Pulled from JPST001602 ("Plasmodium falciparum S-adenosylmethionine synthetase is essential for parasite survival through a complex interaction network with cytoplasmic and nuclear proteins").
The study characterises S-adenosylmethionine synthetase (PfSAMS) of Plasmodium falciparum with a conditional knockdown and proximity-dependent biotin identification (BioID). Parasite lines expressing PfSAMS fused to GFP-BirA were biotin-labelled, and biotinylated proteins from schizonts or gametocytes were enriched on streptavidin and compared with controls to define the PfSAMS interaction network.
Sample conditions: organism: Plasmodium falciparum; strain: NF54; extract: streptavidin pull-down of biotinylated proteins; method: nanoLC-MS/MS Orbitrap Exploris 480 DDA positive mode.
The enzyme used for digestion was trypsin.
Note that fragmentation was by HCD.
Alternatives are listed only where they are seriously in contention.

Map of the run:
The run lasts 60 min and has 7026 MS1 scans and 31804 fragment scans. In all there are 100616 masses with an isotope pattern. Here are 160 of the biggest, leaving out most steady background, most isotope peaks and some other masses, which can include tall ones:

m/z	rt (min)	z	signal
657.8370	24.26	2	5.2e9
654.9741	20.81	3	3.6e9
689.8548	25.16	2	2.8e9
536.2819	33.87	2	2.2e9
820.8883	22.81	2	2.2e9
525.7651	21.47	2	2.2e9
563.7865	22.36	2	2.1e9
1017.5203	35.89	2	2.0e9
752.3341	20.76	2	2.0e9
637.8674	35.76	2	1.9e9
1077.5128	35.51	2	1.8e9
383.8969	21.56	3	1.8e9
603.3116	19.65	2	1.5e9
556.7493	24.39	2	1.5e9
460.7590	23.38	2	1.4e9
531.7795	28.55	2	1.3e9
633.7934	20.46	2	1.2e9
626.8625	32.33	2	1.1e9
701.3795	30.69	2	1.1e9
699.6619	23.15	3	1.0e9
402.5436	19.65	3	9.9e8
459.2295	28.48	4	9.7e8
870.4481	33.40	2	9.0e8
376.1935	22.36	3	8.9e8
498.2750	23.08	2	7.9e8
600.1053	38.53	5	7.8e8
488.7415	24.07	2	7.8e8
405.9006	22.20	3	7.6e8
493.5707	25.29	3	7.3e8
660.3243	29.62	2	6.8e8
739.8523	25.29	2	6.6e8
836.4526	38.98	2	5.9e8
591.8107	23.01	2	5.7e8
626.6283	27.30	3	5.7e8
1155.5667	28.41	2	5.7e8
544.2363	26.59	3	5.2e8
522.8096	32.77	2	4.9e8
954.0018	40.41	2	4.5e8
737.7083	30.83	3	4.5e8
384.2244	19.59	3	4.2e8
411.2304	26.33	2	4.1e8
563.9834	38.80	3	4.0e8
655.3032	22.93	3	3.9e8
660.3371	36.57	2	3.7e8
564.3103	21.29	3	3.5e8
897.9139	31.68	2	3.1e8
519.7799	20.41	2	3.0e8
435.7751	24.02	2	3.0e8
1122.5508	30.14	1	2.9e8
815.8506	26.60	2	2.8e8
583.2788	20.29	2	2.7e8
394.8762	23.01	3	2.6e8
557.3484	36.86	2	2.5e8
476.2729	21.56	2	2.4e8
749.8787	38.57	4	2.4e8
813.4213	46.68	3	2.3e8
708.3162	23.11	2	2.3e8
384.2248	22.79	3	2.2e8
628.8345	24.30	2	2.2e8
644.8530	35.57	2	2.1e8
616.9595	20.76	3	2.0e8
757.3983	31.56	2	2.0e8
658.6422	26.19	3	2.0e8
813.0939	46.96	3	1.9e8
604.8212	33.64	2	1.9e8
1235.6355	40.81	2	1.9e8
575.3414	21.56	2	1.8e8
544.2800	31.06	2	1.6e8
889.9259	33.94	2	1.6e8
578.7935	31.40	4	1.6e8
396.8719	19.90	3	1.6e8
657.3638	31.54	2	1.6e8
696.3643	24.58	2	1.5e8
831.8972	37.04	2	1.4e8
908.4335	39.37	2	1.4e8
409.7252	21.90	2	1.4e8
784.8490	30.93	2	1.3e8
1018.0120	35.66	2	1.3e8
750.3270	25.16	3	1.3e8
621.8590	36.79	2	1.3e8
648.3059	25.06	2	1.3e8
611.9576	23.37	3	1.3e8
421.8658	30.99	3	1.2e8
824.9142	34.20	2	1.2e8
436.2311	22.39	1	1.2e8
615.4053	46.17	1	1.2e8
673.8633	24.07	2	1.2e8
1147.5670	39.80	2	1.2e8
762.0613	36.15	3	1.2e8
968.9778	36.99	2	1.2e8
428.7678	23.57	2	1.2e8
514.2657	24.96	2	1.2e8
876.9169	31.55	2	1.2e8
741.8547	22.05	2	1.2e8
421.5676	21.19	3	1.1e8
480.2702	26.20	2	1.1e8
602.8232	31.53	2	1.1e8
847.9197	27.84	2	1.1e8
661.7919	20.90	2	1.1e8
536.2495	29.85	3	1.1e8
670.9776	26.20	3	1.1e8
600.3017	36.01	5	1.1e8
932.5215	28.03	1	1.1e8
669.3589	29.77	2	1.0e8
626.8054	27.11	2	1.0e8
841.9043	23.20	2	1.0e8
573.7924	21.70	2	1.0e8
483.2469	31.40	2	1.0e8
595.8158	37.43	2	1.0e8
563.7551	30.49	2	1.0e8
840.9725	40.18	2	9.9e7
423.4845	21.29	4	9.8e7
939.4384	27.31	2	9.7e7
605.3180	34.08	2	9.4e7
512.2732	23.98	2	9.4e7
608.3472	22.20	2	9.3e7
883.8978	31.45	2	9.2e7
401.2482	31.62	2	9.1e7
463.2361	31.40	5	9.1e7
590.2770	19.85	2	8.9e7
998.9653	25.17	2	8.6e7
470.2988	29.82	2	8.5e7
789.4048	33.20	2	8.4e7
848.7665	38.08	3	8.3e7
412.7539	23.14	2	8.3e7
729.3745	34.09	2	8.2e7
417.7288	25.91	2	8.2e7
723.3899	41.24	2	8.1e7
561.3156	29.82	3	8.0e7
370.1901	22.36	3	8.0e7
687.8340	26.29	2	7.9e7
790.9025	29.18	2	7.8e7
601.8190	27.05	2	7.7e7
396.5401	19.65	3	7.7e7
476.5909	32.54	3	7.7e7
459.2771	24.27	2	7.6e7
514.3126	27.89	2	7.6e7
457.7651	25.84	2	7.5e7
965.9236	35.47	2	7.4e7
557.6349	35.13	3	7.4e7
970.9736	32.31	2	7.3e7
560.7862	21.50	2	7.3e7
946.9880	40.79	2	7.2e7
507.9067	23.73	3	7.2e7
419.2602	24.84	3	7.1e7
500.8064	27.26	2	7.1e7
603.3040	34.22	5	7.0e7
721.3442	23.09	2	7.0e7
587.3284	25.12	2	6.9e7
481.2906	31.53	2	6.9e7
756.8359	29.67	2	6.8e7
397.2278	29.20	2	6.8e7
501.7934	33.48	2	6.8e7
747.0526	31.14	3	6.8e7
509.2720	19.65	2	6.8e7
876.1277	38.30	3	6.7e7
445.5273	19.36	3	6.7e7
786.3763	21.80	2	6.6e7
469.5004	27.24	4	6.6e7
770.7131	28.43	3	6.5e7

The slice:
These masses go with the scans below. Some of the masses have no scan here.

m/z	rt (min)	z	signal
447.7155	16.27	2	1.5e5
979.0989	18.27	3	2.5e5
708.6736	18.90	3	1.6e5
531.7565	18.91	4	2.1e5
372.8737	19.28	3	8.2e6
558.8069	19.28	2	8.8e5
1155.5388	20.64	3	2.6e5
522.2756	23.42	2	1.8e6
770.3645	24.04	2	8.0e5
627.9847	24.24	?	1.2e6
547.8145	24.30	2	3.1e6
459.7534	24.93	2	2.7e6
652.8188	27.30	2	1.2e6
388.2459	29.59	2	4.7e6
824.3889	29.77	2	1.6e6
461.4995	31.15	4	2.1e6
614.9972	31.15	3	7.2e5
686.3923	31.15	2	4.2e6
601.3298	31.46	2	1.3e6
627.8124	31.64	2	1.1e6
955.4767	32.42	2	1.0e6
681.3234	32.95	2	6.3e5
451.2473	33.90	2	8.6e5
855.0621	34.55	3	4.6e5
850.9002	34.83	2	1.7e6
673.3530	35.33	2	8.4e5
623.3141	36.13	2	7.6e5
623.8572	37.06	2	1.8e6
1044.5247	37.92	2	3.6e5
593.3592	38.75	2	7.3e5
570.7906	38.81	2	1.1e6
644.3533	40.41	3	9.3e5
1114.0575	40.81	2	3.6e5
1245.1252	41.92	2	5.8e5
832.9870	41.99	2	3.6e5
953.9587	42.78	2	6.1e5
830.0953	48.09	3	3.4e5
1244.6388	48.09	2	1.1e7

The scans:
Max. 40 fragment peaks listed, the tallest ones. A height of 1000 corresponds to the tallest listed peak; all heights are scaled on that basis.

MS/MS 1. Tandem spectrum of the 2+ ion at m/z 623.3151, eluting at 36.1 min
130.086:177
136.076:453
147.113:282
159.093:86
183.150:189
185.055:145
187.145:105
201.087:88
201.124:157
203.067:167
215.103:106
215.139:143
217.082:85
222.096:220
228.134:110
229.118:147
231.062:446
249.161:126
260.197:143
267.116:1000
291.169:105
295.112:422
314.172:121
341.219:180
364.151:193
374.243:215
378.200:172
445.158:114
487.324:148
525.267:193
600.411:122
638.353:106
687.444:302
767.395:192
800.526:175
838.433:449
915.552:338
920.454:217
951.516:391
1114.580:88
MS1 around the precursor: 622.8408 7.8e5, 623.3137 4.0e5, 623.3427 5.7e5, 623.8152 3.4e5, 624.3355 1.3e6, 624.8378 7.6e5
What it could be:
1. MYLAEIFSSGK	0.99
Interpreted peaks:
130.086:177 y1-NH3
136.076:453 immonium Y
147.113:282 y1
159.093:86 none
183.150:189 none
185.055:145 none
187.145:105 none
201.087:88 int(AE)
201.124:157 none
203.067:167 none
215.103:106 none
215.139:143 none
217.082:85 none
222.096:220 none
228.134:110 none
229.118:147 none
231.062:446 none
249.161:126 none
260.197:143 none
267.116:1000 a2
291.169:105 y3
295.112:422 b2
314.172:121 int(LAE)
341.219:180 none
364.151:193 none
374.243:215 none
378.200:172 y4
445.158:114 none
487.324:148 none
525.267:193 y5
600.411:122 none
638.353:106 y6
687.444:302 none
767.395:192 y7
800.526:175 none
838.433:449 y8
915.552:338 none
920.454:217 none
951.516:391 y9
1114.580:88 y10

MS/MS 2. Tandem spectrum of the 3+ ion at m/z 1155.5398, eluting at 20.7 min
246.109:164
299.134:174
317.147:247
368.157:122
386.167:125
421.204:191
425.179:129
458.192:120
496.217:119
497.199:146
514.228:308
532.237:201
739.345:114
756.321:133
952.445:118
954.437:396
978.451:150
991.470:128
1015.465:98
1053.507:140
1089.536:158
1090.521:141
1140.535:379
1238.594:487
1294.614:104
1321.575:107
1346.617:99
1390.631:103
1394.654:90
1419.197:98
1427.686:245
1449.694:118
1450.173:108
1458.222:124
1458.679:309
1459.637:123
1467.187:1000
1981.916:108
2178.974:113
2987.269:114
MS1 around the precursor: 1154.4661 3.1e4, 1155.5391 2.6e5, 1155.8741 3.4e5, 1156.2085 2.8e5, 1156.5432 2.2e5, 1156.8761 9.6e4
What it could be:
1. STGASQPGSSEPSNPVSSGHSVSTVSVSQTSTSSEK	0.90
Interpreted peaks:
246.109:164 b3
299.134:174 b4-H2O
317.147:247 b4
368.157:122 none
386.167:125 b5-H2O
421.204:191 none
425.179:129 none
458.192:120 none
496.217:119 none
497.199:146 none
514.228:308 b6-H2O
532.237:201 b6
739.345:114 y7
756.321:133 b9-NH3
952.445:118 none
954.437:396 y9
978.451:150 none
991.470:128 y20^2+
1015.465:98 none
1053.507:140 y10
1089.536:158 y22^2+
1090.521:141 none
1140.535:379 y11
1238.594:487 y25^2+
1294.614:104 y26-NH3^2+
1321.575:107 none
1346.617:99 none
1390.631:103 none
1394.654:90 none
1419.197:98 none
1427.686:245 y14
1449.694:118 none
1450.173:108 none
1458.222:124 none
1458.679:309 y30-NH3^2+
1459.637:123 none
1467.187:1000 y30^2+
1981.916:108 y20
2178.974:113 none
2987.269:114 none

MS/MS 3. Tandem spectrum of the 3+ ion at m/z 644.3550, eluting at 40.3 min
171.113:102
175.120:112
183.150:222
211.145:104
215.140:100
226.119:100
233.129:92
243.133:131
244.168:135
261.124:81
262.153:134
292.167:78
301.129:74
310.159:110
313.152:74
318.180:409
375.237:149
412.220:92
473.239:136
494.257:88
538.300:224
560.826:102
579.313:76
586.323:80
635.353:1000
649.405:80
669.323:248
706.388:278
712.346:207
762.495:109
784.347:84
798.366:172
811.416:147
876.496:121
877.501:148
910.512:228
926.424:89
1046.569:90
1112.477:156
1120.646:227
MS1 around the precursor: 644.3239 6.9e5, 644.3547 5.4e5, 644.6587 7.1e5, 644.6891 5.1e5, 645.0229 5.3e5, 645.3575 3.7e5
What it could be:
1. PQSVWNVPIFDIYKPK	0.90
Interpreted peaks:
171.113:102 none
175.120:112 none
183.150:222 none
211.145:104 none
215.140:100 none
226.119:100 b2
233.129:92 none
243.133:131 none
244.168:135 y2
261.124:81 none
262.153:134 none
292.167:78 none
301.129:74 none
310.159:110 none
313.152:74 b3
318.180:409 none
375.237:149 none
412.220:92 b4
473.239:136 int(PIFD)
494.257:88 none
538.300:224 none
560.826:102 y9^2+
579.313:76 none
586.323:80 int(PIFDI)
635.353:1000 none
649.405:80 none
669.323:248 none
706.388:278 none
712.346:207 b6
762.495:109 none
784.347:84 none
798.366:172 none
811.416:147 b7
876.496:121 none
877.501:148 none
910.512:228 y7
926.424:89 none
1046.569:90 none
1112.477:156 none
1120.646:227 y9

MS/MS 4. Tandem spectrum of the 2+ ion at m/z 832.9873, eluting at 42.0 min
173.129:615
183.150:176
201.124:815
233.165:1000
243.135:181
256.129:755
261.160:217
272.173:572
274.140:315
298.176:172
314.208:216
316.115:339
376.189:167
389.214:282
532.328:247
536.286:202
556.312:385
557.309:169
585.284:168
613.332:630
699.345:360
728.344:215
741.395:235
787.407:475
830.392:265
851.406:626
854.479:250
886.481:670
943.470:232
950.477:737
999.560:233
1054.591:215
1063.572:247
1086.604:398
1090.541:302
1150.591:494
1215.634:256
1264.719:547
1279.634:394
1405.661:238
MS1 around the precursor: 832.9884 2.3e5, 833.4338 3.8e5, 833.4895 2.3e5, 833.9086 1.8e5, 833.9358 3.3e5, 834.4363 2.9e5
What it could be:
1. SLLSPLSLIQGPPGTGK	0.99
Interpreted peaks:
173.129:615 a2
183.150:176 none
201.124:815 b2
233.165:1000 none
243.135:181 none
256.129:755 int(PGT)
261.160:217 none
272.173:572 none
274.140:315 none
298.176:172 int(LSP)
314.208:216 b3
316.115:339 none
376.189:167 none
389.214:282 none
532.328:247 none
536.286:202 none
556.312:385 y6
557.309:169 none
585.284:168 none
613.332:630 y7
699.345:360 none
728.344:215 none
741.395:235 y8
787.407:475 none
830.392:265 none
851.406:626 none
854.479:250 y9
886.481:670 none
943.470:232 none
950.477:737 none
999.560:233 none
1054.591:215 y11
1063.572:247 none
1086.604:398 none
1090.541:302 none
1150.591:494 none
1215.634:256 none
1264.719:547 y13
1279.634:394 none
1405.661:238 none
Another precursor seems to contribute: FIDEAFLMYFNQK/2 at m/z 833.41, with 261.160 -> b2 | 376.189 -> b3 | 389.214 -> y3 | 536.286 -> y4 | 699.345 -> y5 | 830.392 -> y6 | 943.470 -> y7 | 1090.541 -> y8

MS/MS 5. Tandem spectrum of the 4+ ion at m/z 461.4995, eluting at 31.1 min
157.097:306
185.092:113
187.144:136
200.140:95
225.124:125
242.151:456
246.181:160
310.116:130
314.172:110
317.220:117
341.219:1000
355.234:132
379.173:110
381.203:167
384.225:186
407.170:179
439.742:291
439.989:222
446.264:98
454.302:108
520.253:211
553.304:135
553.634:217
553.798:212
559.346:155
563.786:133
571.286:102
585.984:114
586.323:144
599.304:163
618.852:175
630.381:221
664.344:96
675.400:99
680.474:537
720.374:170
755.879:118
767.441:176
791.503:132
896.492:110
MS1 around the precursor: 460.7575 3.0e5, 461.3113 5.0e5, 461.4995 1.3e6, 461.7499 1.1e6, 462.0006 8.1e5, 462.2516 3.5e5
What it could be:
1. SPDGHLLQVEHALEAVK	0.99
Interpreted peaks:
157.097:306 a2
185.092:113 b2
187.144:136 none
200.140:95 none
225.124:125 none
242.151:456 none
246.181:160 y2
310.116:130 int(DGH)
314.172:110 int(ALE)
317.220:117 y3
341.219:1000 int(LQV)
355.234:132 int(LLQ)
379.173:110 none
381.203:167 none
384.225:186 y7^2+
407.170:179 int(PDGH)
439.742:291 y8-H2O^2+
439.989:222 none
446.264:98 y4
454.302:108 int(LLQV)
520.253:211 int(PDGHL)
553.304:135 y10-H2O^2+
553.634:217 y15^3+
553.798:212 y10-NH3^2+
559.346:155 y5
563.786:133 none
571.286:102 none
585.984:114 y16^3+
586.323:144 y16^3+ isotope
599.304:163 none
618.852:175 y11^2+
630.381:221 y6
664.344:96 none
675.400:99 y12^2+
680.474:537 none
720.374:170 b7
755.879:118 none
767.441:176 y7
791.503:132 none
896.492:110 y8

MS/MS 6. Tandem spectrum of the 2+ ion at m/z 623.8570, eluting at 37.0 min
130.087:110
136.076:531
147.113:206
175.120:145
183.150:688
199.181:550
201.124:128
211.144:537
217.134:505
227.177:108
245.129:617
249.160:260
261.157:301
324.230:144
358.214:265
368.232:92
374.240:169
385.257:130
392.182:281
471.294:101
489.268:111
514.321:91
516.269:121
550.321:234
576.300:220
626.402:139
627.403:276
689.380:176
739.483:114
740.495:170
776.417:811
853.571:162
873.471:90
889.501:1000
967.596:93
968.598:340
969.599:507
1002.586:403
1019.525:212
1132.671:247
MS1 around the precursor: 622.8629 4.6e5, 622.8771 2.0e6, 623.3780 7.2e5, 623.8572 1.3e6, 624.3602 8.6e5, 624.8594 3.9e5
What it could be:
1. FPIISISDLNK	0.99
Interpreted peaks:
130.087:110 y1-NH3
136.076:531 none
147.113:206 y1
175.120:145 none
183.150:688 int(PI-CO)
199.181:550 int(II-CO)
201.124:128 int(IS)
211.144:537 int(PI)
217.134:505 a2
227.177:108 int(II)
245.129:617 b2
249.160:260 none
261.157:301 y2
324.230:144 int(PII)
358.214:265 b3
368.232:92 none
374.240:169 y3
385.257:130 none
392.182:281 none
471.294:101 b4
489.268:111 y4
514.321:91 none
516.269:121 none
550.321:234 y10^2+
576.300:220 y5
626.402:139 none
627.403:276 none
689.380:176 y6
739.483:114 none
740.495:170 none
776.417:811 y7
853.571:162 none
873.471:90 b8
889.501:1000 y8
967.596:93 none
968.598:340 none
969.599:507 none
1002.586:403 y9
1019.525:212 none
1132.671:247 none
Another precursor seems to contribute: IYDLILQPIR/2 at m/z 622.38, with 175.120 -> y1 | 385.257 -> y3 | 392.182 -> b3 | 626.402 -> y5 | 739.483 -> y6 | 967.596 -> y8

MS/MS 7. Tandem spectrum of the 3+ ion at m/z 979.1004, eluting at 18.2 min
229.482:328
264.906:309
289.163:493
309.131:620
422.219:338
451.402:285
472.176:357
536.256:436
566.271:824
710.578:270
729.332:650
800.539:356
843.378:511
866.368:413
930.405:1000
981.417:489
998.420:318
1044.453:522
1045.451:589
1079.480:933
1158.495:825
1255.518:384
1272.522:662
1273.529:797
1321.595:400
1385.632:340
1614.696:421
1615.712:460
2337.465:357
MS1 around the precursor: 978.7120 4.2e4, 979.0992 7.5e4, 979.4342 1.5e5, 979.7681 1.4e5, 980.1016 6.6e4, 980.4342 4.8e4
What it could be:
1. GHNINSNENVNQNDLNNNSNYNYNR	0.99
Interpreted peaks:
229.482:328 none
264.906:309 none
289.163:493 y2
309.131:620 b3
422.219:338 b4
451.402:285 none
472.176:357 none
536.256:436 b5
566.271:824 y4
710.578:270 none
729.332:650 y5
800.539:356 none
843.378:511 y6
866.368:413 b8
930.405:1000 y7
981.417:489 none
998.420:318 none
1044.453:522 y8
1045.451:589 y8 isotope
1079.480:933 b10
1158.495:825 y9
1255.518:384 y10-NH3
1272.522:662 y10
1273.529:797 y10 isotope
1321.595:400 b12
1385.632:340 y11
1614.696:421 y13
1615.712:460 y13 isotope
2337.465:357 none

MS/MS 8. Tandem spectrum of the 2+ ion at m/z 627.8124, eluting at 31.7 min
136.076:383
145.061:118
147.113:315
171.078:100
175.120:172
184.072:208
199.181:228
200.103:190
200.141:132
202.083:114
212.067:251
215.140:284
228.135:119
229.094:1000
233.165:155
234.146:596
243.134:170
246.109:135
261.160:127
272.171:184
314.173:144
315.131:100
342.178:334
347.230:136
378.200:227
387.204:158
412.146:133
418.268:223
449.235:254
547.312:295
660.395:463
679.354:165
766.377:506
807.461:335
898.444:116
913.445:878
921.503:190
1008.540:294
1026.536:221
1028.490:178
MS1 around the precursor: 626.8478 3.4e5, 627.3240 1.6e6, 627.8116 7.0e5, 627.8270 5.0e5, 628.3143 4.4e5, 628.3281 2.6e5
What it could be:
1. NNIFSMVASGSK	0.99
Interpreted peaks:
136.076:383 none
145.061:118 int(SG)
147.113:315 y1
171.078:100 none
175.120:172 none
184.072:208 none
199.181:228 none
200.103:190 none
200.141:132 int(NI-CO)
202.083:114 none
212.067:251 b2-NH3
215.140:284 none
228.135:119 int(NI)
229.094:1000 b2
233.165:155 int(IF-CO)
234.146:596 y2
243.134:170 none
246.109:135 none
261.160:127 int(IF)
272.171:184 none
314.173:144 none
315.131:100 none
342.178:334 b3
347.230:136 none
378.200:227 y4
387.204:158 none
412.146:133 none
418.268:223 none
449.235:254 y5
547.312:295 none
660.395:463 none
679.354:165 y7
766.377:506 y8
807.461:335 none
898.444:116 none
913.445:878 y9
921.503:190 none
1008.540:294 none
1026.536:221 y10
1028.490:178 none

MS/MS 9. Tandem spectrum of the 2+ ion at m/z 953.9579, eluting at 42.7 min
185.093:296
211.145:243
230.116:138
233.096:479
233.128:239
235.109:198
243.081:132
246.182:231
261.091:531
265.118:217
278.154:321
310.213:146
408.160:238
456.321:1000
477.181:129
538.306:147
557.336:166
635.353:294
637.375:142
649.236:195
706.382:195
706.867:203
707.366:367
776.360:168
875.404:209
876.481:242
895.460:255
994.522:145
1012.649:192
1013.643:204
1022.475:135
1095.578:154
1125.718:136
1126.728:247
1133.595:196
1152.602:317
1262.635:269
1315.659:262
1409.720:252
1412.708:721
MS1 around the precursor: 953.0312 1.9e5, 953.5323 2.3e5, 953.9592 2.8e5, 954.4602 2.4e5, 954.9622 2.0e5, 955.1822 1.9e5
What it could be:
1. EMFSPYGTVEEVFIMK	0.99
Interpreted peaks:
185.093:296 int(SP)
211.145:243 none
230.116:138 none
233.096:479 a2
233.128:239 none
235.109:198 int(FS)
243.081:132 b2-H2O
246.182:231 none
261.091:531 b2
265.118:217 none
278.154:321 y2
310.213:146 none
408.160:238 b3
456.321:1000 none
477.181:129 b4-H2O
538.306:147 y4
557.336:166 none
635.353:294 none
637.375:142 y5
649.236:195 none
706.382:195 none
706.867:203 y12^2+
707.366:367 none
776.360:168 none
875.404:209 none
876.481:242 none
895.460:255 y7
994.522:145 y8
1012.649:192 none
1013.643:204 none
1022.475:135 none
1095.578:154 y9
1125.718:136 none
1126.728:247 none
1133.595:196 none
1152.602:317 y10
1262.635:269 none
1315.659:262 y11
1409.720:252 none
1412.708:721 y12

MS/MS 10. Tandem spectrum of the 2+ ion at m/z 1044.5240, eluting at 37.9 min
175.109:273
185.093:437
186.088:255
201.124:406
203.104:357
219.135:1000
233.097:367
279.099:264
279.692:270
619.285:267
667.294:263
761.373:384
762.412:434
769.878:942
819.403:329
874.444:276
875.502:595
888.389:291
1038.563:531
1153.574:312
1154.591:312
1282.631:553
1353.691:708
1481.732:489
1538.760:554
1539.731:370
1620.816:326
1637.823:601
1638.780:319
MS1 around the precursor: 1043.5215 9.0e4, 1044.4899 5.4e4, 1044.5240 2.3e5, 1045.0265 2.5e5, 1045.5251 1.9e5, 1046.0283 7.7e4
What it could be:
1. KYITQQLYDEAQGVMTTV	0.99
Interpreted peaks:
175.109:273 int(TT-CO)
185.093:437 int(TT-H2O)
186.088:255 int(QG)
201.124:406 y2-H2O
203.104:357 int(TT)
219.135:1000 y2
233.097:367 int(MT)
279.099:264 int(YD)
279.692:270 none
619.285:267 none
667.294:263 none
761.373:384 b13-NH3^2+
762.412:434 b6
769.878:942 b13^2+
819.403:329 b14^2+
874.444:276 none
875.502:595 b7
888.389:291 none
1038.563:531 b8
1153.574:312 b9
1154.591:312 none
1282.631:553 b10
1353.691:708 b11
1481.732:489 b12
1538.760:554 b13
1539.731:370 none
1620.816:326 b14-NH3
1637.823:601 b14
1638.780:319 none

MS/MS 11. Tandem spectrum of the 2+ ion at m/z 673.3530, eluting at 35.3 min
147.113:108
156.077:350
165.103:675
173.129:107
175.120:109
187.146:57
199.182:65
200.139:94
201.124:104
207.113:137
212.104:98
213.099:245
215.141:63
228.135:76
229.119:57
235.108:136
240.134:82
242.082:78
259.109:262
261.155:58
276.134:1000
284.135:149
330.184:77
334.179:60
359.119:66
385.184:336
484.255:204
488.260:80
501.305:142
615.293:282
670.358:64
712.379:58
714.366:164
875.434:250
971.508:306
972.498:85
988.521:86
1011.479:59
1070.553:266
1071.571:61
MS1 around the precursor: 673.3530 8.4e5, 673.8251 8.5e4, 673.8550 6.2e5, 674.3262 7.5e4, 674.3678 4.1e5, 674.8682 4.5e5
What it could be:
1. FQVGSLVMVTAGH	0.99
Interpreted peaks:
147.113:108 none
156.077:350 y1
165.103:675 none
173.129:107 int(SL-CO)
175.120:109 none
187.146:57 none
199.182:65 none
200.139:94 int(QV-CO)
201.124:104 int(SL)
207.113:137 none
212.104:98 none
213.099:245 y2
215.141:63 none
228.135:76 int(QV)
229.119:57 none
235.108:136 none
240.134:82 none
242.082:78 none
259.109:262 b2-NH3
261.155:58 none
276.134:1000 b2
284.135:149 y3
330.184:77 int(VMV)
334.179:60 none
359.119:66 none
385.184:336 y4
484.255:204 y5
488.260:80 none
501.305:142 none
615.293:282 y6
670.358:64 none
712.379:58 none
714.366:164 y7
875.434:250 none
971.508:306 y10
972.498:85 none
988.521:86 none
1011.479:59 none
1070.553:266 y11
1071.571:61 none

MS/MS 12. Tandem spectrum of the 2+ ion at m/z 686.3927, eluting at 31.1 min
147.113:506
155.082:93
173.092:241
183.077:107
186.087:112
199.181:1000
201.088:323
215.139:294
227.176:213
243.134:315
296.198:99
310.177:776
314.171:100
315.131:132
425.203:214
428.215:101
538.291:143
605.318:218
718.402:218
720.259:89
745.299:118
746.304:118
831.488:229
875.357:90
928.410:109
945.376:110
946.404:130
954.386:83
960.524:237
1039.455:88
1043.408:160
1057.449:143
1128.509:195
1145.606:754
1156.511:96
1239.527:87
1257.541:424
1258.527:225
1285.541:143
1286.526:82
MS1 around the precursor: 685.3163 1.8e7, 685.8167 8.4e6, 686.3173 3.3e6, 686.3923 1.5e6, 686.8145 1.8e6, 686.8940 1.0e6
What it could be:
1. LIGQEIITEEVK	0.99
Interpreted peaks:
147.113:506 y1
155.082:93 none
173.092:241 none
183.077:107 none
186.087:112 none
199.181:1000 a2
201.088:323 none
215.139:294 none
227.176:213 b2
243.134:315 none
296.198:99 none
310.177:776 none
314.171:100 none
315.131:132 int(GQE)
425.203:214 none
428.215:101 int(IGQE)
538.291:143 none
605.318:218 y5
718.402:218 y6
720.259:89 none
745.299:118 none
746.304:118 none
831.488:229 y7
875.357:90 none
928.410:109 none
945.376:110 none
946.404:130 none
954.386:83 none
960.524:237 y8
1039.455:88 none
1043.408:160 none
1057.449:143 none
1128.509:195 none
1145.606:754 y10
1156.511:96 none
1239.527:87 none
1257.541:424 none
1258.527:225 none
1285.541:143 none
1286.526:82 none

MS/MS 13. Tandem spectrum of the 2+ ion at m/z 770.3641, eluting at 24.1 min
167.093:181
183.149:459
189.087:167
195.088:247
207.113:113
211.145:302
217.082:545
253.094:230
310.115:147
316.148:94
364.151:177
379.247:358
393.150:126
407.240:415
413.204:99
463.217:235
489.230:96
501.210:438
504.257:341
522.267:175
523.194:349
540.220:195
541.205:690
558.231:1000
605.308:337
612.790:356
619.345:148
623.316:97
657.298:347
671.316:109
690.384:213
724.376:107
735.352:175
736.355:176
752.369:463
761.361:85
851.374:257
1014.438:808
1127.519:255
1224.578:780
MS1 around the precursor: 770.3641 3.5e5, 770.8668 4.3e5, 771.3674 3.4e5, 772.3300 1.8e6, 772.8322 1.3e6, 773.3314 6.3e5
What it could be:
1. TDVPLYDSSVSNDK	0.99
Interpreted peaks:
167.093:181 none
183.149:459 none
189.087:167 a2
195.088:247 none
207.113:113 none
211.145:302 none
217.082:545 b2
253.094:230 none
310.115:147 none
316.148:94 b3
364.151:177 none
379.247:358 none
393.150:126 none
407.240:415 none
413.204:99 b4
463.217:235 y4
489.230:96 none
501.210:438 none
504.257:341 none
522.267:175 none
523.194:349 none
540.220:195 none
541.205:690 none
558.231:1000 none
605.308:337 none
612.790:356 y11^2+
619.345:148 none
623.316:97 none
657.298:347 none
671.316:109 none
690.384:213 none
724.376:107 none
735.352:175 none
736.355:176 y7
752.369:463 none
761.361:85 precursor-H2O^2+
851.374:257 y8
1014.438:808 y9
1127.519:255 y10
1224.578:780 y11

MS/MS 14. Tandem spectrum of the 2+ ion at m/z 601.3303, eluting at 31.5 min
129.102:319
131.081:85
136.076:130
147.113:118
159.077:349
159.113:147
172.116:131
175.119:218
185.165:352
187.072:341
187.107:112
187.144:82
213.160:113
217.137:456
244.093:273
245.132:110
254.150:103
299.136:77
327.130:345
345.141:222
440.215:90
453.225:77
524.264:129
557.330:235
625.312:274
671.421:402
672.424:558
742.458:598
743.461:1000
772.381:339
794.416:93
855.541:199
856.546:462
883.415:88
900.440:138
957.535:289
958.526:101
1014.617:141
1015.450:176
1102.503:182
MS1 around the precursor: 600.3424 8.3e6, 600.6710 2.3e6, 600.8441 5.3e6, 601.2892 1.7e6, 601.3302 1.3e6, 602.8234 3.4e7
What it could be:
1. MLSAELPLEAK	0.90
Interpreted peaks:
129.102:319 y1-H2O
131.081:85 none
136.076:130 none
147.113:118 y1
159.077:349 none
159.113:147 none
172.116:131 none
175.119:218 none
185.165:352 none
187.072:341 none
187.107:112 none
187.144:82 none
213.160:113 none
217.137:456 a2
244.093:273 none
245.132:110 b2
254.150:103 none
299.136:77 none
327.130:345 none
345.141:222 none
440.215:90 none
453.225:77 none
524.264:129 none
557.330:235 y5
625.312:274 none
671.421:402 none
672.424:558 none
742.458:598 none
743.461:1000 none
772.381:339 none
794.416:93 none
855.541:199 none
856.546:462 none
883.415:88 none
900.440:138 none
957.535:289 y9
958.526:101 none
1014.617:141 none
1015.450:176 none
1102.503:182 none
Another precursor seems to contribute: VSDQFTAMFR/2 at m/z 601.29, with 175.119 -> y1 | 187.107 -> b2 | 453.225 -> y3 | 524.264 -> y4 | 625.312 -> y5 | 772.381 -> y6 | 900.440 -> y7 | 1102.503 -> y9

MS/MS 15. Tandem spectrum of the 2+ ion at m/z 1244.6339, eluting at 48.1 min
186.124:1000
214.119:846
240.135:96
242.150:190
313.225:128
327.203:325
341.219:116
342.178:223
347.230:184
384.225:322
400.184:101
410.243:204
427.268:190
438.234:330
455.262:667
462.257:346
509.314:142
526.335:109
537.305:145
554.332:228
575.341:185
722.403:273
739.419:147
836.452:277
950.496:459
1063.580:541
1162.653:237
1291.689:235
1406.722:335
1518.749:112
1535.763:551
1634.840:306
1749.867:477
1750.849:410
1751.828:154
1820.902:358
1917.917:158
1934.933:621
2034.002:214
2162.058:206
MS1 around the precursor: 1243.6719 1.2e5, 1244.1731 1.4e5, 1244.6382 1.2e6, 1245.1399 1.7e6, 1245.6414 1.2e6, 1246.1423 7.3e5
What it could be:
1. NVLGAVNADVEDEVLNNFIDSLK	0.99
Interpreted peaks:
186.124:1000 a2
214.119:846 b2
240.135:96 none
242.150:190 int(LGA)
313.225:128 none
327.203:325 b3
341.219:116 int(VLGA)
342.178:223 int(LNN)
347.230:184 y3
384.225:322 b4
400.184:101 int(VNAD)
410.243:204 none
427.268:190 a5
438.234:330 b5-NH3
455.262:667 b5
462.257:346 y4
509.314:142 none
526.335:109 a6
537.305:145 b6-NH3
554.332:228 b6
575.341:185 y5
722.403:273 y6
739.419:147 b8
836.452:277 y7
950.496:459 y8
1063.580:541 y9
1162.653:237 y10
1291.689:235 y11
1406.722:335 y12
1518.749:112 y13-NH3
1535.763:551 y13
1634.840:306 y14
1749.867:477 y15
1750.849:410 none
1751.828:154 none
1820.902:358 y16
1917.917:158 y17-NH3
1934.933:621 y17
2034.002:214 y18
2162.058:206 y20

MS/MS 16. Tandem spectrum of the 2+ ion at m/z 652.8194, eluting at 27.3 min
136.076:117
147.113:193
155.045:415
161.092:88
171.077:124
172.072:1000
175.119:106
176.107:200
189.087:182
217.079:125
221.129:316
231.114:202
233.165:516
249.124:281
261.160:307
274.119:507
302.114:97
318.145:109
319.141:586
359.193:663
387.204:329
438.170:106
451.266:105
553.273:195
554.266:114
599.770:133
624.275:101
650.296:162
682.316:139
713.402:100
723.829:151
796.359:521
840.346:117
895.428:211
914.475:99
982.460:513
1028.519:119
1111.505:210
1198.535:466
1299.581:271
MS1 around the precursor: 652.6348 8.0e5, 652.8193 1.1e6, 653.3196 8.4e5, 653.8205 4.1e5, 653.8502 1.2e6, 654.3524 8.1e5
What it could be:
1. EFNSNYVLYR	0.90
Interpreted peaks:
136.076:117 immonium Y
147.113:193 none
155.045:415 none
161.092:88 none
171.077:124 none
172.072:1000 none
175.119:106 y1
176.107:200 none
189.087:182 none
217.079:125 none
221.129:316 none
231.114:202 none
233.165:516 none
249.124:281 a2
261.160:307 none
274.119:507 none
302.114:97 none
318.145:109 none
319.141:586 none
359.193:663 none
387.204:329 none
438.170:106 none
451.266:105 y3
553.273:195 none
554.266:114 none
599.770:133 none
624.275:101 none
650.296:162 none
682.316:139 none
713.402:100 y5
723.829:151 none
796.359:521 none
840.346:117 none
895.428:211 none
914.475:99 y7
982.460:513 none
1028.519:119 y8
1111.505:210 none
1198.535:466 none
1299.581:271 none

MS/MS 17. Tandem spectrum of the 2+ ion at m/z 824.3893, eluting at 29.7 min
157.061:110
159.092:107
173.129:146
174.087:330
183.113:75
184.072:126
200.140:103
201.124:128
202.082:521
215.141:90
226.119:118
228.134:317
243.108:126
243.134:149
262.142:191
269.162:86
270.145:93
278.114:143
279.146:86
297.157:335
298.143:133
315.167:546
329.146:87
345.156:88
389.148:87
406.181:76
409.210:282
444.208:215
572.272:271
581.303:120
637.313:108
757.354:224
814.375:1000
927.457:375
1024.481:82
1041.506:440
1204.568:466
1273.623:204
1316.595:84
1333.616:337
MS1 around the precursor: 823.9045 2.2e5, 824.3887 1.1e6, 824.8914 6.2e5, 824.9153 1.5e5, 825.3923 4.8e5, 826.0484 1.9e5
What it could be:
1. NSLEYNIGGQYFDK	0.99
Interpreted peaks:
157.061:110 none
159.092:107 none
173.129:146 int(SL-CO)
174.087:330 a2
183.113:75 int(SL-H2O)
184.072:126 b2-H2O
200.140:103 int(NI-CO)
201.124:128 int(SL)
202.082:521 b2
215.141:90 int(LE-CO)
226.119:118 none
228.134:317 int(NI)
243.108:126 int(GGQ)
243.134:149 int(LE)
262.142:191 y2
269.162:86 none
270.145:93 none
278.114:143 int(YN)
279.146:86 none
297.157:335 b3-H2O
298.143:133 b3-NH3
315.167:546 b3
329.146:87 none
345.156:88 none
389.148:87 none
406.181:76 none
409.210:282 y3
444.208:215 b4
572.272:271 y4
581.303:120 none
637.313:108 none
757.354:224 y6
814.375:1000 y7
927.457:375 y8
1024.481:82 y9-NH3
1041.506:440 y9
1204.568:466 y10
1273.623:204 none
1316.595:84 y11-NH3
1333.616:337 y11

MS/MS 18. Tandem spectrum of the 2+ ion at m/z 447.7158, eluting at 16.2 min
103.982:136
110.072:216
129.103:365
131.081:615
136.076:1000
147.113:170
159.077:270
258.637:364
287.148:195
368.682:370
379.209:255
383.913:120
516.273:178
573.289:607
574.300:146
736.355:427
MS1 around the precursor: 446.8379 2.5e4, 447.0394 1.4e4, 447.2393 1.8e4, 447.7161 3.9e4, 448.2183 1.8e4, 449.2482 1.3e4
What it could be:
1. SAYGHFGR	0.98
Interpreted peaks:
103.982:136 none
110.072:216 immonium H
129.103:365 none
131.081:615 a2
136.076:1000 immonium Y
147.113:170 none
159.077:270 b2
258.637:364 y4^2+
287.148:195 y5^2+
368.682:370 y6^2+
379.209:255 y3
383.913:120 none
516.273:178 y4
573.289:607 y5
574.300:146 none
736.355:427 y6

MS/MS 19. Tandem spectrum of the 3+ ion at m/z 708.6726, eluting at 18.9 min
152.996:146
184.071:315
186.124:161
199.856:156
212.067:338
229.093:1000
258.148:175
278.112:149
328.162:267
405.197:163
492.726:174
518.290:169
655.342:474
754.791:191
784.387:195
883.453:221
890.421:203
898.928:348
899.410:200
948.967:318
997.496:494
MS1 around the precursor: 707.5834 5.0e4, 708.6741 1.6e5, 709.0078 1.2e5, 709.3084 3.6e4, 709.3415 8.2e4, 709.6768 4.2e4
What it could be:
1. NNVDNNKDNVNDLHIEEK	0.90
Interpreted peaks:
152.996:146 none
184.071:315 none
186.124:161 none
199.856:156 none
212.067:338 b2-NH3
229.093:1000 b2
258.148:175 y2-H2O
278.112:149 none
328.162:267 b3
405.197:163 y3
492.726:174 none
518.290:169 none
655.342:474 y5
754.791:191 none
784.387:195 y13^2+
883.453:221 y7
890.421:203 none
898.928:348 y15^2+
899.410:200 none
948.967:318 none
997.496:494 y8

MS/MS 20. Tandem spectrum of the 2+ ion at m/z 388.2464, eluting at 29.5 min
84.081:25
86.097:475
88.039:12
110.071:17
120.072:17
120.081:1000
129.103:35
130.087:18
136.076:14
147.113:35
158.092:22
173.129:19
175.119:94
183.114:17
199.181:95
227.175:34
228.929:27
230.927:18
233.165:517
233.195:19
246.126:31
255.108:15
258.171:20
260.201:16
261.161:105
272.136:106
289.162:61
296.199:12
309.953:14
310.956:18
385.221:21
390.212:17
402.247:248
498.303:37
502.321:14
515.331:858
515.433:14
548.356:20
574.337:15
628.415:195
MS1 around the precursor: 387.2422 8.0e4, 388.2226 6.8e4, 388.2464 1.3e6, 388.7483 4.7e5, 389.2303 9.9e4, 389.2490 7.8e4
What it could be:
1. IFILGGR	0.55
Interpreted peaks:
84.081:25 none
86.097:475 immonium L/I
88.039:12 none
110.071:17 none
120.072:17 none
120.081:1000 immonium F
129.103:35 none
130.087:18 none
136.076:14 none
147.113:35 none
158.092:22 y1-NH3
173.129:19 none
175.119:94 y1
183.114:17 none
199.181:95 int(IL-CO)
227.175:34 int(IL)
228.929:27 none
230.927:18 none
233.165:517 a2
233.195:19 none
246.126:31 none
255.108:15 none
258.171:20 y5^2+
260.201:16 none
261.161:105 b2
272.136:106 y3-NH3
289.162:61 y3
296.199:12 none
309.953:14 none
310.956:18 none
385.221:21 y4-NH3
390.212:17 none
402.247:248 y4
498.303:37 y5-NH3
502.321:14 none
515.331:858 y5
515.433:14 none
548.356:20 none
574.337:15 none
628.415:195 none

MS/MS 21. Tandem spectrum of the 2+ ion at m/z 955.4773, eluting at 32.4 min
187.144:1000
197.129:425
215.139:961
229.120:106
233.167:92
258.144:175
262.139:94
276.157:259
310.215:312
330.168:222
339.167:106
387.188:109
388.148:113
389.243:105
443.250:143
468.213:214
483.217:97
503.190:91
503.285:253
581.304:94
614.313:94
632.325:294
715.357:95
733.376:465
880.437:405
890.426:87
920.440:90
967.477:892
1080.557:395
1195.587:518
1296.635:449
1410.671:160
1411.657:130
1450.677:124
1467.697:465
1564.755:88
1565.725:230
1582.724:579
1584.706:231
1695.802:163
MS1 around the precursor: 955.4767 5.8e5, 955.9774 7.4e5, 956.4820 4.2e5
What it could be:
1. ITIDGNTDLSFTENIEK	0.99
Interpreted peaks:
187.144:1000 a2
197.129:425 b2-H2O
215.139:961 b2
229.120:106 int(ID)
233.167:92 none
258.144:175 y2-H2O
262.139:94 none
276.157:259 y2
310.215:312 b3-H2O
330.168:222 int(TID)
339.167:106 none
387.188:109 int(TIDG)
388.148:113 int(DGNT)
389.243:105 y3
443.250:143 b4
468.213:214 none
483.217:97 none
503.190:91 none
503.285:253 y4
581.304:94 none
614.313:94 b6
632.325:294 y5
715.357:95 b7
733.376:465 y6
880.437:405 y7
890.426:87 y16-NH3^2+
920.440:90 none
967.477:892 y8
1080.557:395 y9
1195.587:518 y10
1296.635:449 y11
1410.671:160 y12
1411.657:130 none
1450.677:124 y13-NH3
1467.697:465 y13
1564.755:88 none
1565.725:230 none
1582.724:579 y14
1584.706:231 none
1695.802:163 y15

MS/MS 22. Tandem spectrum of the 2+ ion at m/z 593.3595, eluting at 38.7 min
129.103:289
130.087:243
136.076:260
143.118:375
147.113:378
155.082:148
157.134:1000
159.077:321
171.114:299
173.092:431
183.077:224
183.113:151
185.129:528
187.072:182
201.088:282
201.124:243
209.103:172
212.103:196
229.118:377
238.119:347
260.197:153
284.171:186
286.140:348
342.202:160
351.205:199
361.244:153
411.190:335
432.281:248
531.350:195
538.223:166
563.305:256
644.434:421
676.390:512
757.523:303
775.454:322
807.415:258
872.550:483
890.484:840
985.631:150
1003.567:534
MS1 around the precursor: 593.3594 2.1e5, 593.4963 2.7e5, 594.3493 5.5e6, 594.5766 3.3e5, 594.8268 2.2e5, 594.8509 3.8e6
What it could be:
1. EALDLLVTAIK	0.99
Interpreted peaks:
129.103:289 y1-H2O
130.087:243 y1-NH3
136.076:260 none
143.118:375 none
147.113:378 y1
155.082:148 none
157.134:1000 none
159.077:321 none
171.114:299 none
173.092:431 a2
183.077:224 b2-H2O
183.113:151 none
185.129:528 none
187.072:182 none
201.088:282 b2
201.124:243 none
209.103:172 none
212.103:196 none
229.118:377 none
238.119:347 none
260.197:153 y2
284.171:186 none
286.140:348 none
342.202:160 int(LDL)
351.205:199 none
361.244:153 none
411.190:335 b4-H2O
432.281:248 y4
531.350:195 y5
538.223:166 none
563.305:256 none
644.434:421 y6
676.390:512 none
757.523:303 y7
775.454:322 none
807.415:258 none
872.550:483 y8
890.484:840 none
985.631:150 y9
1003.567:534 none

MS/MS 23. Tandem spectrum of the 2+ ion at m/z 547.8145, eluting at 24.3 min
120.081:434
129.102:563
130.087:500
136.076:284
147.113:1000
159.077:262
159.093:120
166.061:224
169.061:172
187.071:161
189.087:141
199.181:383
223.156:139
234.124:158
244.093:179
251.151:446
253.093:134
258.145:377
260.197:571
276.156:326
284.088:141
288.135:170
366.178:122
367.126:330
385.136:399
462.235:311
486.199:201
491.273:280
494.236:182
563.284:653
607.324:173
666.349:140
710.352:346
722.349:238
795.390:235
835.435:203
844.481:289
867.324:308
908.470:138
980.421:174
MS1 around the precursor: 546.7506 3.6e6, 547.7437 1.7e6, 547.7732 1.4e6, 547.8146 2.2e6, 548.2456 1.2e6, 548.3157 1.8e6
What it could be:
1. LHDQIIDIK	0.99
Interpreted peaks:
120.081:434 none
129.102:563 y1-H2O
130.087:500 y1-NH3
136.076:284 none
147.113:1000 y1
159.077:262 none
159.093:120 none
166.061:224 none
169.061:172 none
187.071:161 none
189.087:141 none
199.181:383 none
223.156:139 a2
234.124:158 none
244.093:179 none
251.151:446 b2
253.093:134 none
258.145:377 none
260.197:571 y2
276.156:326 none
284.088:141 none
288.135:170 none
366.178:122 b3
367.126:330 none
385.136:399 none
462.235:311 none
486.199:201 none
491.273:280 y8^2+
494.236:182 b4
563.284:653 none
607.324:173 b5
666.349:140 none
710.352:346 none
722.349:238 none
795.390:235 none
835.435:203 b7
844.481:289 y7
867.324:308 none
908.470:138 none
980.421:174 none

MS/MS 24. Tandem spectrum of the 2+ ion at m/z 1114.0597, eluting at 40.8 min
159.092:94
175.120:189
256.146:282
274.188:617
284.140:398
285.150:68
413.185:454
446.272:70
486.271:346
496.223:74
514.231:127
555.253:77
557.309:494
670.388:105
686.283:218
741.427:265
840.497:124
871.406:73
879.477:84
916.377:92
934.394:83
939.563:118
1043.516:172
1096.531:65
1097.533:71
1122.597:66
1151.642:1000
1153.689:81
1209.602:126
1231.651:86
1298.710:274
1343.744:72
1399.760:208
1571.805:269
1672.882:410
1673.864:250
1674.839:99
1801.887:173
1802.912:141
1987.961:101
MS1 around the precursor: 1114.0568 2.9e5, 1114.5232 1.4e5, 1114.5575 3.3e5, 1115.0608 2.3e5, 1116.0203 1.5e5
What it could be:
1. AAPWETGDTFPDVVAIAPDVR	0.99
Interpreted peaks:
159.092:94 immonium W
175.120:189 y1
256.146:282 int(PW-CO)
274.188:617 y2
284.140:398 int(PW)
285.150:68 none
413.185:454 int(PWE)
446.272:70 none
486.271:346 y4
496.223:74 none
514.231:127 int(PWET)
555.253:77 b5
557.309:494 y5
670.388:105 y6
686.283:218 int(PWETGD)
741.427:265 y7
840.497:124 y8
871.406:73 none
879.477:84 none
916.377:92 none
934.394:83 none
939.563:118 y9
1043.516:172 none
1096.531:65 none
1097.533:71 none
1122.597:66 none
1151.642:1000 y11
1153.689:81 none
1209.602:126 none
1231.651:86 none
1298.710:274 y12
1343.744:72 none
1399.760:208 y13
1571.805:269 y15
1672.882:410 y16
1673.864:250 none
1674.839:99 none
1801.887:173 y17
1802.912:141 none
1987.961:101 y18

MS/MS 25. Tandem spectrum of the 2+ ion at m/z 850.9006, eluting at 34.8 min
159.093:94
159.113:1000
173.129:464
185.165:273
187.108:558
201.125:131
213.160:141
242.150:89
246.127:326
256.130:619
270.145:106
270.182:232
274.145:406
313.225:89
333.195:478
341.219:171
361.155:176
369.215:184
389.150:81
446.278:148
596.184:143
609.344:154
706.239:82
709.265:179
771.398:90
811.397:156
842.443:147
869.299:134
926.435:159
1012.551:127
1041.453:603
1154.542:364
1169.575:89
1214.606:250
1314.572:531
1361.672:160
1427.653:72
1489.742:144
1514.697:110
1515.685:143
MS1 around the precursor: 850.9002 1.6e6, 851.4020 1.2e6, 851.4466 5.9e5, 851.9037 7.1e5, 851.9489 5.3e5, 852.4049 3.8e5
What it could be:
1. SVSIC[Carbamidomethyl]IDDSDYIWK	0.99
Interpreted peaks:
159.093:94 immonium W
159.113:1000 a2
173.129:464 int(SI-CO)
185.165:273 none
187.108:558 b2
201.125:131 int(SI)
213.160:141 none
242.150:89 none
246.127:326 none
256.130:619 b3-H2O
270.145:106 none
270.182:232 none
274.145:406 b3
313.225:89 none
333.195:478 y2
341.219:171 none
361.155:176 int(SIC[Carbamidomethyl])
369.215:184 b4-H2O
389.150:81 int(C[Carbamidomethyl]ID)
446.278:148 y3
596.184:143 none
609.344:154 y4
706.239:82 none
709.265:179 none
771.398:90 none
811.397:156 y6
842.443:147 none
869.299:134 none
926.435:159 y7
1012.551:127 none
1041.453:603 y8
1154.542:364 y9
1169.575:89 none
1214.606:250 none
1314.572:531 y10
1361.672:160 none
1427.653:72 y11
1489.742:144 none
1514.697:110 y12
1515.685:143 none

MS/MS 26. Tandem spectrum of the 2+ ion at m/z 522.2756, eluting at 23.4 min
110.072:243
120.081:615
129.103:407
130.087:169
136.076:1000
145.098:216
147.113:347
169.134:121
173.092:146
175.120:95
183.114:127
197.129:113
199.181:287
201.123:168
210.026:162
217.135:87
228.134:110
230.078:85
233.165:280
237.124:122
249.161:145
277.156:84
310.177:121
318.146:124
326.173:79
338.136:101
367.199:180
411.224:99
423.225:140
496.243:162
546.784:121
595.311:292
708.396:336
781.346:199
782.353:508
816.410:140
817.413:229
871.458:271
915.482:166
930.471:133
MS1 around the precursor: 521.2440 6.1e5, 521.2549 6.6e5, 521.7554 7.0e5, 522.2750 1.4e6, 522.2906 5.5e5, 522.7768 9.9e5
What it could be:
1. ATYLVEGYK	0.99
Interpreted peaks:
110.072:243 none
120.081:615 none
129.103:407 y1-H2O
130.087:169 y1-NH3
136.076:1000 immonium Y
145.098:216 a2
147.113:347 y1
169.134:121 none
173.092:146 b2
175.120:95 none
183.114:127 none
197.129:113 none
199.181:287 none
201.123:168 none
210.026:162 none
217.135:87 none
228.134:110 none
230.078:85 none
233.165:280 none
237.124:122 none
249.161:145 none
277.156:84 none
310.177:121 y2
318.146:124 b3-H2O
326.173:79 none
338.136:101 none
367.199:180 y3
411.224:99 none
423.225:140 none
496.243:162 y4
546.784:121 none
595.311:292 y5
708.396:336 y6
781.346:199 none
782.353:508 none
816.410:140 none
817.413:229 none
871.458:271 y7
915.482:166 none
930.471:133 none

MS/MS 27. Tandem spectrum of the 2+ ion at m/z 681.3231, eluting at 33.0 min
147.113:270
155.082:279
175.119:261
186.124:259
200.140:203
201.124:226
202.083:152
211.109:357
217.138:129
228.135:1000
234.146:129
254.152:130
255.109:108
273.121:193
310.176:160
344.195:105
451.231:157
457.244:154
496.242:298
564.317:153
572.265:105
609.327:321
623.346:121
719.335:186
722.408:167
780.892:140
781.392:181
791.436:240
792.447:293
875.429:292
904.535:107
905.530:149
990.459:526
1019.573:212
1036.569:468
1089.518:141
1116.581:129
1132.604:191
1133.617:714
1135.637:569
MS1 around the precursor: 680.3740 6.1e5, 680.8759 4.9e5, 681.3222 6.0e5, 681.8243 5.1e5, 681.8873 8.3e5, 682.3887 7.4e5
What it could be:
1. ASNVDGVFDFYK	0.99
Interpreted peaks:
147.113:270 y1
155.082:279 none
175.119:261 none
186.124:259 none
200.140:203 none
201.124:226 none
202.083:152 none
211.109:357 none
217.138:129 none
228.135:1000 none
234.146:129 none
254.152:130 none
255.109:108 b3-H2O
273.121:193 b3
310.176:160 y2
344.195:105 none
451.231:157 none
457.244:154 y3
496.242:298 none
564.317:153 none
572.265:105 y4
609.327:321 none
623.346:121 none
719.335:186 y5
722.408:167 none
780.892:140 none
781.392:181 none
791.436:240 none
792.447:293 none
875.429:292 y7
904.535:107 none
905.530:149 none
990.459:526 y8
1019.573:212 none
1036.569:468 none
1089.518:141 y9
1116.581:129 none
1132.604:191 none
1133.617:714 none
1135.637:569 none

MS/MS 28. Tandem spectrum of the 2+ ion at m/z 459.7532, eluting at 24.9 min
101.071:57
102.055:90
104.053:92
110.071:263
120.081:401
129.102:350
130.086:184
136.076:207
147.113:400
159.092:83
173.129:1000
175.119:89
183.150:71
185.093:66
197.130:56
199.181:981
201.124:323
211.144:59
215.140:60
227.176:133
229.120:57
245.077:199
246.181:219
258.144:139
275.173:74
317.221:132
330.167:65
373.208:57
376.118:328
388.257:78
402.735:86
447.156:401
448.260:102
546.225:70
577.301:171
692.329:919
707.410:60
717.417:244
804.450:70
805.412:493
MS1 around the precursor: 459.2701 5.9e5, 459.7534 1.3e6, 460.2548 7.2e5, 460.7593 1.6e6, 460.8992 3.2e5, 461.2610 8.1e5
What it could be:
1. LLDEMAVK	0.99
Interpreted peaks:
101.071:57 none
102.055:90 immonium E
104.053:92 immonium M
110.071:263 none
120.081:401 none
129.102:350 y1-H2O
130.086:184 y1-NH3
136.076:207 none
147.113:400 y1
159.092:83 none
173.129:1000 none
175.119:89 none
183.150:71 none
185.093:66 none
197.130:56 none
199.181:981 a2
201.124:323 int(LD-CO)
211.144:59 none
215.140:60 none
227.176:133 b2
229.120:57 int(LD)
245.077:199 int(DE)
246.181:219 y2
258.144:139 none
275.173:74 none
317.221:132 y3
330.167:65 none
373.208:57 none
376.118:328 int(DEM)
388.257:78 none
402.735:86 none
447.156:401 int(DEMA)
448.260:102 y4
546.225:70 none
577.301:171 y5
692.329:919 y6
707.410:60 none
717.417:244 none
804.450:70 none
805.412:493 y7

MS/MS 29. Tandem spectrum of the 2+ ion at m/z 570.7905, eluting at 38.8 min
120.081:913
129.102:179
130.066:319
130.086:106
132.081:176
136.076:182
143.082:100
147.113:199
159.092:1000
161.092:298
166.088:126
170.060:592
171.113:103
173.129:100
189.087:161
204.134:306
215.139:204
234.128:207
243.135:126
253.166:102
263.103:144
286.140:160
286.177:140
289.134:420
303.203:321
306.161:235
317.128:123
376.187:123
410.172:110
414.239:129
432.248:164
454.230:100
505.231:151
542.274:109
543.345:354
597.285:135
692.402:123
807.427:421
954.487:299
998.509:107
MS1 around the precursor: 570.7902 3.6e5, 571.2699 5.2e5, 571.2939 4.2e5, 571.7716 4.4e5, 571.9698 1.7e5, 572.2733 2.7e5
What it could be:
1. WFDFIEVGK	0.99
Interpreted peaks:
120.081:913 immonium F
129.102:179 y1-H2O
130.066:319 none
130.086:106 y1-NH3
132.081:176 none
136.076:182 none
143.082:100 none
147.113:199 y1
159.092:1000 immonium W
161.092:298 none
166.088:126 none
170.060:592 none
171.113:103 none
173.129:100 none
189.087:161 none
204.134:306 y2
215.139:204 int(IE-CO)
234.128:207 none
243.135:126 int(IE)
253.166:102 none
263.103:144 int(FD)
286.140:160 int(EVG)
286.177:140 y3-NH3
289.134:420 none
303.203:321 y3
306.161:235 a2
317.128:123 none
376.187:123 int(DFI)
410.172:110 int(FDF)
414.239:129 y4-H2O
432.248:164 y4
454.230:100 none
505.231:151 int(DFIE)
542.274:109 none
543.345:354 none
597.285:135 none
692.402:123 y6
807.427:421 y7
954.487:299 y8
998.509:107 none

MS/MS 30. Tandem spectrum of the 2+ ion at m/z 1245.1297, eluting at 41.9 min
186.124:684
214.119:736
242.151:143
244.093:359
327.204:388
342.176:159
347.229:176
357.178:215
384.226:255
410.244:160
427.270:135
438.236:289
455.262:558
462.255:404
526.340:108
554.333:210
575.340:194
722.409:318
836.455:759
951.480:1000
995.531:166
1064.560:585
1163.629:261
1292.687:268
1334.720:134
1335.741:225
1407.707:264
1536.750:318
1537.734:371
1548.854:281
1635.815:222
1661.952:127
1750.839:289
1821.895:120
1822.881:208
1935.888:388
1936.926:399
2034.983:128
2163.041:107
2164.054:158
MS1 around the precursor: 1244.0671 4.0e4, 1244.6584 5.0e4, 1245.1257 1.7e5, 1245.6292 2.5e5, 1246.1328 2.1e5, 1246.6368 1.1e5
Compared with scan 15, the neutral mass is about 0.99 Da heavier. The peaks in common include that scan's b4, b5, b6, y3, y4, y5, y6 and y7. Moved by the same mass: that scan's y8 to 951.480, y9 to 1064.560, y10 to 1163.629, y11 to 1292.687, y12 to 1407.707.
What it could be:
1. NVLGAVNADVEDEVLN[Deamidated]NFIDSLK	0.95
Interpreted peaks:
186.124:684 a2
214.119:736 b2
242.151:143 int(LGA)
244.093:359 none
327.204:388 b3
342.176:159 int(GAVN)
347.229:176 y3
357.178:215 none
384.226:255 b4
410.244:160 none
427.270:135 a5
438.236:289 b5-NH3
455.262:558 b5
462.255:404 y4
526.340:108 none
554.333:210 b6
575.340:194 y5
722.409:318 y6
836.455:759 y7
951.480:1000 y8
995.531:166 none
1064.560:585 y9
1163.629:261 y10
1292.687:268 y11
1334.720:134 none
1335.741:225 none
1407.707:264 y12
1536.750:318 y13
1537.734:371 none
1548.854:281 none
1635.815:222 y14
1661.952:127 none
1750.839:289 y15
1821.895:120 y16
1822.881:208 none
1935.888:388 none
1936.926:399 none
2034.983:128 y18
2163.041:107 y20
2164.054:158 y20 isotope

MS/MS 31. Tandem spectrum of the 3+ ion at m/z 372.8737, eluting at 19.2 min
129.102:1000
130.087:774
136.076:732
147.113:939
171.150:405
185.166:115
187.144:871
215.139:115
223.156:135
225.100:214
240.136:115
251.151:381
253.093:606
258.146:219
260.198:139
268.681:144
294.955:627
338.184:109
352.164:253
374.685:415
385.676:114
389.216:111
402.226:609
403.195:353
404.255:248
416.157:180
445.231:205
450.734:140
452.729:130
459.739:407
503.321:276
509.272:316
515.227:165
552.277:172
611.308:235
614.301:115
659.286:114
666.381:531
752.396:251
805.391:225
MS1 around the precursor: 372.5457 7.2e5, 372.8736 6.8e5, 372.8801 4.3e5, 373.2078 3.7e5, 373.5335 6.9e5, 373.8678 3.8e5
What it could be:
1. VVDHYVGSLK	0.99
Interpreted peaks:
129.102:1000 y1-H2O
130.087:774 y1-NH3
136.076:732 immonium Y
147.113:939 y1
171.150:405 a2
185.166:115 none
187.144:871 none
215.139:115 none
223.156:135 none
225.100:214 int(DH-CO)
240.136:115 int(GSL-H2O)
251.151:381 none
253.093:606 int(DH)
258.146:219 int(GSL)
260.198:139 y2
268.681:144 none
294.955:627 none
338.184:109 none
352.164:253 int(VDH)
374.685:415 none
385.676:114 none
389.216:111 none
402.226:609 y7^2+
403.195:353 none
404.255:248 y4
416.157:180 int(DHY)
445.231:205 none
450.734:140 y8-H2O^2+
452.729:130 none
459.739:407 y8^2+
503.321:276 y5
509.272:316 y9^2+
515.227:165 int(VDHY)
552.277:172 none
611.308:235 none
614.301:115 b5
659.286:114 none
666.381:531 y6
752.396:251 none
805.391:225 none

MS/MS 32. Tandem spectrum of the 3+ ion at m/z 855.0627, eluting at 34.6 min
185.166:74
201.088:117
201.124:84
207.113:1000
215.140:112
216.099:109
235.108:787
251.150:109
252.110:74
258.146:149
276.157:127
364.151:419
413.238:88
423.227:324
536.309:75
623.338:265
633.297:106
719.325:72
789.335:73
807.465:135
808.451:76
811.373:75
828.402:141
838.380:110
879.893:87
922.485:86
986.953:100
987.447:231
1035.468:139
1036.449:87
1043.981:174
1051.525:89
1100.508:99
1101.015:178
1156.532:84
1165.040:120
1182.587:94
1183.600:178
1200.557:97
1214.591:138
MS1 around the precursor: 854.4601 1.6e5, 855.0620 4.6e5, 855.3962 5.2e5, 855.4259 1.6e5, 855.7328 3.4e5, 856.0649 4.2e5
What it could be:
1. YAELNSQYNHEYEDAISIFEK	0.99
Interpreted peaks:
185.166:74 none
201.088:117 int(AE)
201.124:84 int(IS)
207.113:1000 a2
215.140:112 none
216.099:109 int(SQ)
235.108:787 b2
251.150:109 none
252.110:74 int(NH)
258.146:149 y2-H2O
276.157:127 y2
364.151:419 b3
413.238:88 none
423.227:324 y3
536.309:75 y4
623.338:265 y5
633.297:106 none
719.325:72 none
789.335:73 b7-NH3
807.465:135 y7
808.451:76 none
811.373:75 none
828.402:141 none
838.380:110 none
879.893:87 none
922.485:86 y8
986.953:100 y16^2+
987.447:231 y16^2+ isotope
1035.468:139 y17-NH3^2+
1036.449:87 none
1043.981:174 y17^2+
1051.525:89 y9
1100.508:99 y18^2+
1101.015:178 y18^2+ isotope
1156.532:84 y19-NH3^2+
1165.040:120 y19^2+
1182.587:94 none
1183.600:178 none
1200.557:97 y20^2+
1214.591:138 y10

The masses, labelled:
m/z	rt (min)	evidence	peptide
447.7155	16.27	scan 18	SAYGHFGR
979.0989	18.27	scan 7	GHNINSNENVNQNDLNNNSNYNYNR
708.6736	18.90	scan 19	NNVDNNKDNVNDLHIEEK
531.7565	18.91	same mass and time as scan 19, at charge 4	NNVDNNKDNVNDLHIEEK
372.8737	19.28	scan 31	VVDHYVGSLK
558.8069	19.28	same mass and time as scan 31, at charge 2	VVDHYVGSLK
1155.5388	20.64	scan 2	STGASQPGSSEPSNPVSSGHSVSTVSVSQTSTSSEK
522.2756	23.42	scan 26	ATYLVEGYK
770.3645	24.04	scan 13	TDVPLYDSSVSNDK
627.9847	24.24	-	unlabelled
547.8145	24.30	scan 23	LHDQIIDIK
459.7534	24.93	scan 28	LLDEMAVK
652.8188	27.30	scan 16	EFNSNYVLYR
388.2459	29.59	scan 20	IFILGGR (uncertain)
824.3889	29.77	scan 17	NSLEYNIGGQYFDK
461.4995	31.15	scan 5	SPDGHLLQVEHALEAVK
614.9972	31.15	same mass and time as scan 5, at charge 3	SPDGHLLQVEHALEAVK
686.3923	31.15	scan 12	LIGQEIITEEVK
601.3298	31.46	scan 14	MLSAELPLEAK
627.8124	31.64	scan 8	NNIFSMVASGSK
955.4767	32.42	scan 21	ITIDGNTDLSFTENIEK
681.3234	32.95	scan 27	ASNVDGVFDFYK
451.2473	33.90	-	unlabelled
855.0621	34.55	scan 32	YAELNSQYNHEYEDAISIFEK
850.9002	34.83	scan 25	SVSIC[Carbamidomethyl]IDDSDYIWK
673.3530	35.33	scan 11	FQVGSLVMVTAGH
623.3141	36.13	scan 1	MYLAEIFSSGK
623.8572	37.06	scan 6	FPIISISDLNK
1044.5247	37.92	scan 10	KYITQQLYDEAQGVMTTV
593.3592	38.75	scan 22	EALDLLVTAIK
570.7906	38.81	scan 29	WFDFIEVGK
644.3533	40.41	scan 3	PQSVWNVPIFDIYKPK
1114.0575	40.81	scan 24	AAPWETGDTFPDVVAIAPDVR
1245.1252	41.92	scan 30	NVLGAVNADVEDEVLN[Deamidated]NFIDSLK
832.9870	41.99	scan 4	SLLSPLSLIQGPPGTGK
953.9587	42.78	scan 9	EMFSPYGTVEEVFIMK
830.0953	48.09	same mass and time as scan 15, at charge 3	NVLGAVNADVEDEVLNNFIDSLK
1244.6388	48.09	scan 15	NVLGAVNADVEDEVLNNFIDSLK